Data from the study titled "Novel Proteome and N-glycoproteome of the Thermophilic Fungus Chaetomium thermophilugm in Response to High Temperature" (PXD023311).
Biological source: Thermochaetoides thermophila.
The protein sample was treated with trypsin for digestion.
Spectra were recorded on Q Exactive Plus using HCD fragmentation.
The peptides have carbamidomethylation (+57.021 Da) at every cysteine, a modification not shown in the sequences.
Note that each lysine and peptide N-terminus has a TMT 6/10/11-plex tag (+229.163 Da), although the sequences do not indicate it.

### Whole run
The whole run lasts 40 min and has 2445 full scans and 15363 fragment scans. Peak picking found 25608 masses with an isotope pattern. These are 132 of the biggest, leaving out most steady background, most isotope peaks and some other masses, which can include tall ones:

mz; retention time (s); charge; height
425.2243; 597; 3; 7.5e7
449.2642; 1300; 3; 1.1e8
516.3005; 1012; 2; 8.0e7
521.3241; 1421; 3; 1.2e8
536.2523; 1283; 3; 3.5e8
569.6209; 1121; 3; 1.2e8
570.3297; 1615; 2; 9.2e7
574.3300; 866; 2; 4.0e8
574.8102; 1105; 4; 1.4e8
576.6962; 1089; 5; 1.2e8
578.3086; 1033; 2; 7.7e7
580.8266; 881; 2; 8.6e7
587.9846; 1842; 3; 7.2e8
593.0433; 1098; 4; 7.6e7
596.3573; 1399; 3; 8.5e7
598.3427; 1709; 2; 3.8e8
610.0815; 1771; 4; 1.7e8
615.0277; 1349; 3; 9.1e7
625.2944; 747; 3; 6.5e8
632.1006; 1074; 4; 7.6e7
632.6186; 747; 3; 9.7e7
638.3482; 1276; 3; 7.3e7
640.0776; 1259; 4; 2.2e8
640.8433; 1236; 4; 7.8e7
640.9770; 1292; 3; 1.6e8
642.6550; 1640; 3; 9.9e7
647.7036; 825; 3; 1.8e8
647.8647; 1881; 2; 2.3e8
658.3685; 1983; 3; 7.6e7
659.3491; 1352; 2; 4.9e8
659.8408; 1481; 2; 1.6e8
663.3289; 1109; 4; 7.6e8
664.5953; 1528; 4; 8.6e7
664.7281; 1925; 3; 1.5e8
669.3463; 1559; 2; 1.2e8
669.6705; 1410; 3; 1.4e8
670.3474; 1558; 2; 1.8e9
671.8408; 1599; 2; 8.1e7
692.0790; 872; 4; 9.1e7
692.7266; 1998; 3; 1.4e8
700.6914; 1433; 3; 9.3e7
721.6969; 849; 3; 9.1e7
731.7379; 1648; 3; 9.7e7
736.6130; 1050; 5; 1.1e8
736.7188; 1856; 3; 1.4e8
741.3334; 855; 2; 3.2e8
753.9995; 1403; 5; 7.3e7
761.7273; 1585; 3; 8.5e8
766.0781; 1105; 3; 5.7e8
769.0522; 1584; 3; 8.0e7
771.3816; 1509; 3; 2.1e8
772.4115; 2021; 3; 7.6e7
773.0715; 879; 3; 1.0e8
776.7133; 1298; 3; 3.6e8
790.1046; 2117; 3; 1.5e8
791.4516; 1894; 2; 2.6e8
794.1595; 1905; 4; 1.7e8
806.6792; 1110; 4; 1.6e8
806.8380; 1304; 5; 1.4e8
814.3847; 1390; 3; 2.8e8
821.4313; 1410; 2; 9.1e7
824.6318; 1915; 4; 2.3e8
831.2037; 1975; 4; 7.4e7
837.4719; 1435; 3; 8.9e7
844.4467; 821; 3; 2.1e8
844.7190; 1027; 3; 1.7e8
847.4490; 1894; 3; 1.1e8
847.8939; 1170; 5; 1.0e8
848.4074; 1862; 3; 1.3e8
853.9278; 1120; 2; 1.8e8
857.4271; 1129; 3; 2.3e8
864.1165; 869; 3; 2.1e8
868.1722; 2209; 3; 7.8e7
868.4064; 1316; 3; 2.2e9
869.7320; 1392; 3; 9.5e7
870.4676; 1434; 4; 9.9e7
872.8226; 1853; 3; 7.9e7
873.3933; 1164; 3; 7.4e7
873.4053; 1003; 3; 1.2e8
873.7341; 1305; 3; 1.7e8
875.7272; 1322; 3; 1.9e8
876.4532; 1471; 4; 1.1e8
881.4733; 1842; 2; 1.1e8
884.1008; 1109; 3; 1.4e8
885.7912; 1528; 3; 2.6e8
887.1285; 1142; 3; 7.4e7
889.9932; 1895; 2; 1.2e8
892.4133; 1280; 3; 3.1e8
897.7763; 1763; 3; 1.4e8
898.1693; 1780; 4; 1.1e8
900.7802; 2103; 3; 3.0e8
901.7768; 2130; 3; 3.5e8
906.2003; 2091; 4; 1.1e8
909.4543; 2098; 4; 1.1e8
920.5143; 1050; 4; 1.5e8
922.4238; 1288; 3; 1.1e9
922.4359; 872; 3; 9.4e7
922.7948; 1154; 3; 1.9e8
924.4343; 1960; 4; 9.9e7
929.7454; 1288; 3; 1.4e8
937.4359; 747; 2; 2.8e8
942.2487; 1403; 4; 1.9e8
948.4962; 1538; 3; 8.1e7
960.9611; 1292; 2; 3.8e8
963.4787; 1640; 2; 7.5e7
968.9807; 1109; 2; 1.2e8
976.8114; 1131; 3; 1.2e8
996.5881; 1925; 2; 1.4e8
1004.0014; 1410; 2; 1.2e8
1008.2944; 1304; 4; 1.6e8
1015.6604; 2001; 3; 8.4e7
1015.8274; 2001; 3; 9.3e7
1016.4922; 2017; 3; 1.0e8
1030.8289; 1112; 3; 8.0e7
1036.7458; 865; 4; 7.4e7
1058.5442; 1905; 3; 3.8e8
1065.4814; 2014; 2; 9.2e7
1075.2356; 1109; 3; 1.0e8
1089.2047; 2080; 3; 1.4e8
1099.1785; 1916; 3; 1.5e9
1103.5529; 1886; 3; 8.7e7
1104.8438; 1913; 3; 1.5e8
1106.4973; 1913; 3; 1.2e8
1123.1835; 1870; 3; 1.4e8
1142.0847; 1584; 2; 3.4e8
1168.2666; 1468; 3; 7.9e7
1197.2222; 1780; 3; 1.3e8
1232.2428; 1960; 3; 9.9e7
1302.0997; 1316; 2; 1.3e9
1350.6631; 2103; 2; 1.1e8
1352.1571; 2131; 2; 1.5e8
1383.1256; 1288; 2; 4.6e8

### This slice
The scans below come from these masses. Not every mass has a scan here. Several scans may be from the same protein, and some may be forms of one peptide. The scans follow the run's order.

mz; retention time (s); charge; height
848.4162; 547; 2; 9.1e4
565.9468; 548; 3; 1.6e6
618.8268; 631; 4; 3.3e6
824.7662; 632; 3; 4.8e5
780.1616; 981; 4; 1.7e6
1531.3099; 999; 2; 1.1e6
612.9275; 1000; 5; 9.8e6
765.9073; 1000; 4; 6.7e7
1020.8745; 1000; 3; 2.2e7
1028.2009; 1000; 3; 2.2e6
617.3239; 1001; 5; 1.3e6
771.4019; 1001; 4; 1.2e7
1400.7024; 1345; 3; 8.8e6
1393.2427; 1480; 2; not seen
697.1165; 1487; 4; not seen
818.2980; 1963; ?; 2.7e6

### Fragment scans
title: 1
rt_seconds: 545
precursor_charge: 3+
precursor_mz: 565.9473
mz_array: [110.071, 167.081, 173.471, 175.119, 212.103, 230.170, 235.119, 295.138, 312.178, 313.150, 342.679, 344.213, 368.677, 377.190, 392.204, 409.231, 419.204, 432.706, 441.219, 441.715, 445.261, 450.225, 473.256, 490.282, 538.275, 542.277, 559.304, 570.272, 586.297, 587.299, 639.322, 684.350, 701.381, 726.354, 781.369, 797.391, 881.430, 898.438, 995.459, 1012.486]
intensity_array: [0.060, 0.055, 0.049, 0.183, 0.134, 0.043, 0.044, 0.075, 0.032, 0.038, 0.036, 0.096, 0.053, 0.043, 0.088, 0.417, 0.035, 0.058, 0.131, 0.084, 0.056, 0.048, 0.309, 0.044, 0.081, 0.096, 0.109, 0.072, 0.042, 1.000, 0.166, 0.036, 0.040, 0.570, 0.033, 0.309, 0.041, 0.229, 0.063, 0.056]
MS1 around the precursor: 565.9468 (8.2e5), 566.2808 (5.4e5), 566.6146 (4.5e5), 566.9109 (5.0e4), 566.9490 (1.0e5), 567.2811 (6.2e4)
Candidate sequences: {"NENPNTASTEPHR": "very high"}
Peak annotations: y1+ +R = 175.119, y2+ +H = 312.178, y3+ +P = 409.231, y4+ +E = 538.275, y5+ +T = 639.322, y6+ +S = 726.354, y7+ +A = 797.391, y8+ +T = 898.438, y9+ +N = 1012.486, b1+ +N = 344.213, b2+ +E = 473.256, b3+ +N = 587.299, b4+ +P = 684.350, y3-NH3+ = 392.204, y9-NH3+ = 995.459, b3-NH3+ = 570.272, b5-NH3+ = 781.369, b6-H2O+ = 881.430, a2+ = 445.261, a3+ = 559.304, int(NP) = 212.103, int(PH) = 235.119, int(PNT-H2O) = 295.138, int(PNT) = 313.150, imm. H = 110.071, tag ion = 230.170

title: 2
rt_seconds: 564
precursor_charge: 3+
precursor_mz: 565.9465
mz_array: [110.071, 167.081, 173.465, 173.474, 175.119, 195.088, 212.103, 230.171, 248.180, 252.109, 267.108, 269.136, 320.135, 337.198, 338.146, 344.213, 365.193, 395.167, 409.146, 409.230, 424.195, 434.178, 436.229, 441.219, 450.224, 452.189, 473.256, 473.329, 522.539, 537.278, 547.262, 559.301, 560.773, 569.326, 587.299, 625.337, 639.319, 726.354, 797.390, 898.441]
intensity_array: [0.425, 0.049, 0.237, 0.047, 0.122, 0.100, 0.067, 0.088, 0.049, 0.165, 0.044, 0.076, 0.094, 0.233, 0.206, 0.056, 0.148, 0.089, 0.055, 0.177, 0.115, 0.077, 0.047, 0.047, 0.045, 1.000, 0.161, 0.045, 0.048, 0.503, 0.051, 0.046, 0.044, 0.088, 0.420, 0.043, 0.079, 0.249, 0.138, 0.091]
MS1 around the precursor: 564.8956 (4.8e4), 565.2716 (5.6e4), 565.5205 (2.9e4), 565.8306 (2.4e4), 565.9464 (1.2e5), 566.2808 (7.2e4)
Same precursor as scan 1 and at about the same time. Shared peaks include that scan's b2+, b3+, y1+, y3+, y5+, y6+, y7+ and y8+.
Candidate sequences: {"NENPNTASTEPHR": "very high"}
Peak annotations: y1+ +R = 175.119, y3+ +PH = 409.230, y5+ +TE = 639.319, y6+ +S = 726.354, y7+ +A = 797.390, y8+ +T = 898.441, b1+ +N = 344.213, b2+ +E = 473.256, b3+ +N = 587.299, a3+ = 559.301, imm. H = 110.071, tag ion = 230.171

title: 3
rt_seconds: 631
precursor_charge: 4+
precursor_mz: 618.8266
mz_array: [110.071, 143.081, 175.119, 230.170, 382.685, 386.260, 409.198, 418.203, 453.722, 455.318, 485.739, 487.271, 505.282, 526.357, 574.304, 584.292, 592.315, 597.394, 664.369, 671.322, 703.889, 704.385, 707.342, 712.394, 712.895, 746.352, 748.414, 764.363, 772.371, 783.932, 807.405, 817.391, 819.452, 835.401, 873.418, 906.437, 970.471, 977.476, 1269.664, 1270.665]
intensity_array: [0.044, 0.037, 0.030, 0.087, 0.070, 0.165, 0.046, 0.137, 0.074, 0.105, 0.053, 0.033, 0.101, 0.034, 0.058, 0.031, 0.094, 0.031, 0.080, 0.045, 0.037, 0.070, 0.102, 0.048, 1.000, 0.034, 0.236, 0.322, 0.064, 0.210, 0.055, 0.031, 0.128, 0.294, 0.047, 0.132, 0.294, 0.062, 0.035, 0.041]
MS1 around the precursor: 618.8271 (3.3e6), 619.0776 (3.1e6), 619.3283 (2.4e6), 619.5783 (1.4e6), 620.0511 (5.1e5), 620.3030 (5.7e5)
Candidate sequences: {"SSTSN(+0.98)GAAAAPKPTTSGQHSR": "very high"}
Peak annotations: y1+ +R = 175.119, y5+ = 584.292, y6+ +S = 671.322, y7+ +T = 772.371, y8+ +T = 873.418, y9+ +P = 970.471, y9++ = 485.739, y10++ +K = 664.369, y11++ +P = 712.895, y12++ +A = 748.414, y13++ +A = 783.932, y14++ +A = 819.452, b3+ +SST = 505.282, b4+ +S = 592.315, b5+ +N(+0.98) = 707.342, b6+ +G = 764.363, b7+ +A = 835.401, b8+ +A = 906.437, b9+ +A = 977.476, y11-H2O++ = 703.889, y11-NH3++ = 704.385, b3-H2O+ = 487.271, b4-H2O+ = 574.304, b6-H2O+ = 746.352, b7-H2O+ = 817.391, a7+ = 807.405, int(AA) = 143.081, int(PK) = 455.318, int(APK) = 526.357, int(AAPK) = 597.394, imm. H = 110.071, tag ion = 230.170

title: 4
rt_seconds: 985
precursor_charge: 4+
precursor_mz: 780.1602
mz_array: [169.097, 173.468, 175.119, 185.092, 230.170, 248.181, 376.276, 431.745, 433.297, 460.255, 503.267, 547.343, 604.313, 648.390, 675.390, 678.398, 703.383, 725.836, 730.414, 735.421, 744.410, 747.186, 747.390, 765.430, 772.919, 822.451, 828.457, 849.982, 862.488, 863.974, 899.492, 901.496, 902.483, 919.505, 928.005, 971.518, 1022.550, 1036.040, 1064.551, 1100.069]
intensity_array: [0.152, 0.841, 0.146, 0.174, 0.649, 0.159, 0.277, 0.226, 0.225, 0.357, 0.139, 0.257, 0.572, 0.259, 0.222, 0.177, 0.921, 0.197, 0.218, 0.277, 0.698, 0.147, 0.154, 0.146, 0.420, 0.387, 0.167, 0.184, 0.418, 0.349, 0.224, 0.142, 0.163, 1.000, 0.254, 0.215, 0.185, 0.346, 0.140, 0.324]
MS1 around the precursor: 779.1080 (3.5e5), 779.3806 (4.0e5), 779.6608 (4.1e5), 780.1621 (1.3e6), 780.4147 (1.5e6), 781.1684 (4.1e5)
Candidate sequences: unidentified

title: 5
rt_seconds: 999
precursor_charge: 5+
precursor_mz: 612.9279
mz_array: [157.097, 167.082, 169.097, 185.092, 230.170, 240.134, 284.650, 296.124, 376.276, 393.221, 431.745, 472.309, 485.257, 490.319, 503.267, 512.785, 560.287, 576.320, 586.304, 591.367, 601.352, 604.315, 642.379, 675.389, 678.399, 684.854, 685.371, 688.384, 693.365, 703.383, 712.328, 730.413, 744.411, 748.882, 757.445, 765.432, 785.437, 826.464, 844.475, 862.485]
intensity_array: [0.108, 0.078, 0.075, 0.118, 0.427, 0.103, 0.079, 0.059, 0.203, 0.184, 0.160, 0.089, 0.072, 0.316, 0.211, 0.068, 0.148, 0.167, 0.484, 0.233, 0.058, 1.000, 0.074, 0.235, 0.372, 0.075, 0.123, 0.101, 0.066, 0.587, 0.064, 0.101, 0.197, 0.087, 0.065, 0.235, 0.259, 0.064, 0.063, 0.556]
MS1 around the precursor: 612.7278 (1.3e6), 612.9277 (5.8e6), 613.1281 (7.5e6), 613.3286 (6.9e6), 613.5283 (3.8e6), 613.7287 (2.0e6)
Candidate sequences: {"DGTTVPSENKPAAAGSEQPSSTNK": "high"}
Peak annotations: y1+ +K = 376.276, y2+ +N = 490.319, y3+ +T = 591.367, y4+ +S = 678.399, y5+ +S = 765.432, y6+ +P = 862.485, y6++ = 431.745, b3+ +DGT = 503.267, b4+ +T = 604.315, b5+ +V = 703.383, b10++ = 744.411, y2-H2O+ = 472.309, y6-H2O+ = 844.475, b3-H2O+ = 485.257, b4-H2O+ = 586.304, b5-H2O+ = 685.371, a4+ = 576.320, a5+ = 675.389, int(PS-CO) = 157.097, int(PS-H2O) = 167.082, int(PA) = 169.097, int(PS) = 185.092, int(PAA) = 240.134, int(ENK) = 601.352, int(SENK) = 688.384, int(PSENK) = 785.437, tag ion = 230.170

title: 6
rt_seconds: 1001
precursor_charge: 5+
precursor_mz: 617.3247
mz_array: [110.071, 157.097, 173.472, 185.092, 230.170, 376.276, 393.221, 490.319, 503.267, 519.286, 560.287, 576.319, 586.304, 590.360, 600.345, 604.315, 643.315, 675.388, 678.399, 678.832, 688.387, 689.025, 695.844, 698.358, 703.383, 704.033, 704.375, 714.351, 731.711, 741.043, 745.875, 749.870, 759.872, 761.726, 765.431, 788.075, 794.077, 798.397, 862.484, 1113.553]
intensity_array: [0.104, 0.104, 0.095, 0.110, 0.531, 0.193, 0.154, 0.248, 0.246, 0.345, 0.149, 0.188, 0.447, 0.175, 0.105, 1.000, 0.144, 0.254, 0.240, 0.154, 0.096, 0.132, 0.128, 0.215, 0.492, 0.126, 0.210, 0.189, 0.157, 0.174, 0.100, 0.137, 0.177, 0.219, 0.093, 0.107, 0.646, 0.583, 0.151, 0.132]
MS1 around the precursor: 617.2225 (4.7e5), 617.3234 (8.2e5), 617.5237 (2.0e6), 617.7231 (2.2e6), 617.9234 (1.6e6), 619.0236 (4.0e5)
Compared with scan 5, this peptide measures about 21.98 Da heavier. Shared peaks include scan 5's b3+, b4+, b5+, y1+, y2+, y4+, y5+ and y6+.
Candidate sequences: {"DGTTVPSENKPAAAGSEQPSSTNK plus a sodium ion in place of a proton (+21.982 Da), site not determined": "high"}
Peak annotations: y1+ +K = 376.276, y2+ +N = 490.319, y4+ +ST = 678.399, y5+ +S = 765.431, y6+ +P = 862.484, y10++ = 643.315, y11++ +A = 678.832, y12++ +A = 714.351, y13++ +A = 749.870, y14++ +P = 798.397, y18+++ = 761.726, y19+++ +P = 794.077, b3+ +DGT = 503.267, b4+ +T = 604.315, b5+ +V = 703.383, b4-H2O+ = 586.304, a4+ = 576.319, a5+ = 675.388, int(PS-CO) = 157.097, int(PS) = 185.092, int(SENK) = 688.387, tag ion = 230.170

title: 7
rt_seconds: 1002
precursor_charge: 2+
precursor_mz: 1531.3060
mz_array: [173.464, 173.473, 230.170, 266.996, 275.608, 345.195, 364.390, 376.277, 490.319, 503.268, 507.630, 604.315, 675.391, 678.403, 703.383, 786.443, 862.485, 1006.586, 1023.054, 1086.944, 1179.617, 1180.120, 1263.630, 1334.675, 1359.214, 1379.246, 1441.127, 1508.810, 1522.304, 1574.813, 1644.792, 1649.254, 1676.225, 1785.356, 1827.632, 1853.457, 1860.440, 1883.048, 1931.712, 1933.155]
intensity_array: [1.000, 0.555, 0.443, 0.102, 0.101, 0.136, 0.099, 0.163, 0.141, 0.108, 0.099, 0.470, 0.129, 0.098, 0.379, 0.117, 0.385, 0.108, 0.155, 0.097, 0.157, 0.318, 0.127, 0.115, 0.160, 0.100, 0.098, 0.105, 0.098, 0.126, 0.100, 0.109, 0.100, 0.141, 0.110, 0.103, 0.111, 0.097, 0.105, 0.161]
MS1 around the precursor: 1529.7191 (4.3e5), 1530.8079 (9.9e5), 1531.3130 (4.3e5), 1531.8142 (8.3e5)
Candidate sequences: {"DGTTVPSENKPAAAGSEQPSSTNK with an M+1 precursor": "high"}
Peak annotations: y1+ +K = 376.277, y2+ +N = 490.319, y4+ +ST = 678.403, y6+ +PS = 862.485, y10+ = 1263.630, y11+ +A = 1334.675, y16++ = 1023.054, y19++ +PSE = 1179.617, b1+ +D = 345.195, b3+ +GT = 503.268, b4+ +T = 604.315, b5+ +V = 703.383, a5+ = 675.391, precursor-NH3++ = 1522.304, tag ion = 230.170, y19++ 13C = 1180.120

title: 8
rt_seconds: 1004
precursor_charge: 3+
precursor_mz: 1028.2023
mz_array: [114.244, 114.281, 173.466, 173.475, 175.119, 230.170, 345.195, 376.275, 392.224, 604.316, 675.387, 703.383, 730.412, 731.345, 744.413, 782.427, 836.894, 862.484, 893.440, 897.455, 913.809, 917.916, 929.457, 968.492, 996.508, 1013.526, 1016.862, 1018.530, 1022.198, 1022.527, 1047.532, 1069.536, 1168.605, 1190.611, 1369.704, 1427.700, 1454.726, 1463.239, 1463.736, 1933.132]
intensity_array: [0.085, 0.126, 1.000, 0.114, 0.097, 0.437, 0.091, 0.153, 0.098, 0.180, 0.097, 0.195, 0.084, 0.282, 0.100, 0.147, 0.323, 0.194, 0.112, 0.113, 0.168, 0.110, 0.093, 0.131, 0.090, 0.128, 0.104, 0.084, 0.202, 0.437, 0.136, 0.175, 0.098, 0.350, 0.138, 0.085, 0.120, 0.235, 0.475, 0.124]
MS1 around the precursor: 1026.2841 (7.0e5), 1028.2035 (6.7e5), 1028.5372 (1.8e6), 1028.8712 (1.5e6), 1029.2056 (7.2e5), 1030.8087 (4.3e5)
Candidate sequences: not identified

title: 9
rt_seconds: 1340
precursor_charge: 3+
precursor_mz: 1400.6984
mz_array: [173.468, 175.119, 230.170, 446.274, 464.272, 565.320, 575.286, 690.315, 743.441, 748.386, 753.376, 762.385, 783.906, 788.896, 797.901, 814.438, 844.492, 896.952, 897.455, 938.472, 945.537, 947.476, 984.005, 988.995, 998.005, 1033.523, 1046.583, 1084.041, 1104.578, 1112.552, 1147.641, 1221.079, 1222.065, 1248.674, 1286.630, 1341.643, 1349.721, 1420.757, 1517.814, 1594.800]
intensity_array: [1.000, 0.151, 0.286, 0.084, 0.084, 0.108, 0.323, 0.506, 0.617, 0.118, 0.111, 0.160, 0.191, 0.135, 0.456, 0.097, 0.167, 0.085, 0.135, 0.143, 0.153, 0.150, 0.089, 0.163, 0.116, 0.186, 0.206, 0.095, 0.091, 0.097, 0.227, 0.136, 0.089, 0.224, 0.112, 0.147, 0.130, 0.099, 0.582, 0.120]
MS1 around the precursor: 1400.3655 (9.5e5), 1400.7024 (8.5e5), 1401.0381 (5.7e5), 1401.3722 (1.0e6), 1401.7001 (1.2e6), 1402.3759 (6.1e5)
Candidate sequences: {"TEDDGKGSTSSAPTTTATGSENQPATTTTTTPSLASLR with an M+1 precursor": "high"}
Peak annotations: y1+ +R = 175.119, y4+ +ASL = 446.274, y7+ +PSL = 743.441, y8+ +T = 844.492, y9+ +T = 945.537, y10+ +T = 1046.583, y11+ +T = 1147.641, y12+ +T = 1248.674, y14+ +AT = 1420.757, y15+ +P = 1517.814, b3+ +TED = 575.286, b4+ +D = 690.315, b6+ +GK = 1104.578, b11++ = 762.385, b12+ +A = 1594.800, b12++ = 797.901, b14++ +PT = 896.952, b15++ +T = 947.476, b16++ +T = 998.005, b17++ +A = 1033.523, b18++ +T = 1084.041, b19++ +G = 1112.552, b23++ = 1341.643, y9-H2O++ = 464.272, y11-H2O++ = 565.320, y16-H2O++ = 814.438, b11-H2O++ = 753.376, b12-H2O++ = 788.896, b15-H2O++ = 938.472, b16-H2O++ = 988.995, tag ion = 230.170, b14++ 13C = 897.455

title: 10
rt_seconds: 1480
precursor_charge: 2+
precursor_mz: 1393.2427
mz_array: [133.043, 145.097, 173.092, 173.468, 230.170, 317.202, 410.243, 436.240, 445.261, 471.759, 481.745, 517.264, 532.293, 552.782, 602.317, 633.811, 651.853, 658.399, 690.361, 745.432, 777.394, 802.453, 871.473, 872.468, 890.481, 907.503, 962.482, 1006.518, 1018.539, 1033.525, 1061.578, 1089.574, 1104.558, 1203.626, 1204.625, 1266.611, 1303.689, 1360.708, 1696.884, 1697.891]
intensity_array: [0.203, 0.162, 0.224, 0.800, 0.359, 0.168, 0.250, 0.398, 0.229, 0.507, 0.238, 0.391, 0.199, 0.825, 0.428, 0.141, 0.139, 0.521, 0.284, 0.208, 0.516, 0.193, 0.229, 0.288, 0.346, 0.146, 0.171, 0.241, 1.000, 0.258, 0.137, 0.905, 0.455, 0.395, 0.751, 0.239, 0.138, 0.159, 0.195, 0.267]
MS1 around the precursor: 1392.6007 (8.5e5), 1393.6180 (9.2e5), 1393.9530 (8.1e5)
Candidate sequences: {"SQSASSLQAPPAAGVPTPLTSSTGSTR": "high"}
Peak annotations: y10+ = 1006.518, y12+ +PT = 1204.625, y13+ +V = 1303.689, y14+ +G = 1360.708, y18+ = 1696.884, b1+ +S = 317.202, b2+ +Q = 445.261, b3+ +S = 532.293, b5+ +AS = 690.361, b6+ +S = 777.394, b7+ +L = 890.481, b8+ +Q = 1018.539, b9+ +A = 1089.574, b7-H2O+ = 872.468, a9+ = 1061.578, int(LQAP) = 410.243, tag ion = 230.170, y18+ 13C = 1697.891

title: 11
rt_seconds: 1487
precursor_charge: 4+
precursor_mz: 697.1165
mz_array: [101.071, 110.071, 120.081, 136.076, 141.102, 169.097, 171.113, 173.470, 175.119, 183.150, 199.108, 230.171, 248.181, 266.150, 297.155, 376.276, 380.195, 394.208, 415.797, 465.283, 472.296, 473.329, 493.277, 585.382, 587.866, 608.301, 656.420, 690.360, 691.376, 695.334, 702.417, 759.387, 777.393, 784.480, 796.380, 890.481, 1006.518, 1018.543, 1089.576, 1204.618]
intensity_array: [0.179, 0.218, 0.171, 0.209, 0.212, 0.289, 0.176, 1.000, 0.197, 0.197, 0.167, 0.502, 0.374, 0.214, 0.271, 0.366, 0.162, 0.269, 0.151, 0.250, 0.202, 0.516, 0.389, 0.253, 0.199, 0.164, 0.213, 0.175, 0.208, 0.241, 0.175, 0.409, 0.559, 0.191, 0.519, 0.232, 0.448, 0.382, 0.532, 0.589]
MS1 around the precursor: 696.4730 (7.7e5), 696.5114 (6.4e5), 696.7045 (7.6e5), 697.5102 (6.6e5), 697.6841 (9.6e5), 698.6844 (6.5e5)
The same neutral mass as scan 10, at another charge and at about the same time. Shared peaks include that scan's b5+, b6+, b7+, b8+, b9+, y10+ and y12+.
Candidate sequences: {"SQSASSLQAPPAAGVPTPLTSSTGSTR": "high"}
Peak annotations: y1+ +R = 175.119, y6+ = 608.301, y7+ +S = 695.334, y8+ +T = 796.380, y10+ +PL = 1006.518, y12+ +PT = 1204.618, b5+ = 690.360, b6+ +S = 777.393, b7+ +L = 890.481, b8+ +Q = 1018.543, b9+ +A = 1089.576, b6-H2O+ = 759.387, int(APP) = 266.150, int(QAP) = 297.155, int(QAPP) = 394.208, int(PPAAGV) = 493.277, imm. Q = 101.071, tag ion = 230.171

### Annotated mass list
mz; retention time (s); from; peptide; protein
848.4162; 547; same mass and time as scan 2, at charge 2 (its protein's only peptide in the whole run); NENPNTASTEPHR; Putative cyclophilin protein (G0RZE2) (rests on one peptide)
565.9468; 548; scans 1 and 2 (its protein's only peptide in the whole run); NENPNTASTEPHR; Putative cyclophilin protein (G0RZE2) (rests on one peptide)
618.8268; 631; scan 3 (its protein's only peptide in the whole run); SSTSN(+0.98)GAAAAPKPTTSGQHSR; Uncharacterized protein (G0SE92) (rests on one peptide)
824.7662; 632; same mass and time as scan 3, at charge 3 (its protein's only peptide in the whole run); SSTSN(+0.98)GAAAAPKPTTSGQHSR; Uncharacterized protein (G0SE92) (rests on one peptide)
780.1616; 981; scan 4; no label; -
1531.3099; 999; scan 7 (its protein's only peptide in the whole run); DGTTVPSENKPAAAGSEQPSSTNK with an M+1 precursor; Alpha-1,2-mannosyltransferase-like protein (G0S7Q1) (rests on one peptide)
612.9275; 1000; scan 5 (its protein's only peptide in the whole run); DGTTVPSENKPAAAGSEQPSSTNK; Alpha-1,2-mannosyltransferase-like protein (G0S7Q1) (rests on one peptide)
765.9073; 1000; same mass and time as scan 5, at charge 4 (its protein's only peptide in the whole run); DGTTVPSENKPAAAGSEQPSSTNK; Alpha-1,2-mannosyltransferase-like protein (G0S7Q1) (rests on one peptide)
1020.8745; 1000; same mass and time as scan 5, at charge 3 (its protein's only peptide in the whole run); DGTTVPSENKPAAAGSEQPSSTNK; Alpha-1,2-mannosyltransferase-like protein (G0S7Q1) (rests on one peptide)
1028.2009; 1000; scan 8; no label; -
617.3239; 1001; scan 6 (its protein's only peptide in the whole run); DGTTVPSENKPAAAGSEQPSSTNK, carrying a sodium ion in place of a proton (+21.982 Da) at an undetermined site; Alpha-1,2-mannosyltransferase-like protein (G0S7Q1) (rests on one peptide)
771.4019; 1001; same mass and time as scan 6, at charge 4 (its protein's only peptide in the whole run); DGTTVPSENKPAAAGSEQPSSTNK with a sodium ion in place of a proton (+21.982 Da); the site is not settled; Alpha-1,2-mannosyltransferase-like protein (G0S7Q1) (rests on one peptide)
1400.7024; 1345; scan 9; TEDDGKGSTSSAPTTTATGSENQPATTTTTTPSLASLR with an M+1 precursor; RNB domain-containing protein (G0S7F4)
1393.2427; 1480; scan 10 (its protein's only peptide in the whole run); SQSASSLQAPPAAGVPTPLTSSTGSTR; UBA domain-containing protein (G0SG67) (rests on one peptide)
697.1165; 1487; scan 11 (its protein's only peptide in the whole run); SQSASSLQAPPAAGVPTPLTSSTGSTR; UBA domain-containing protein (G0SG67) (rests on one peptide)
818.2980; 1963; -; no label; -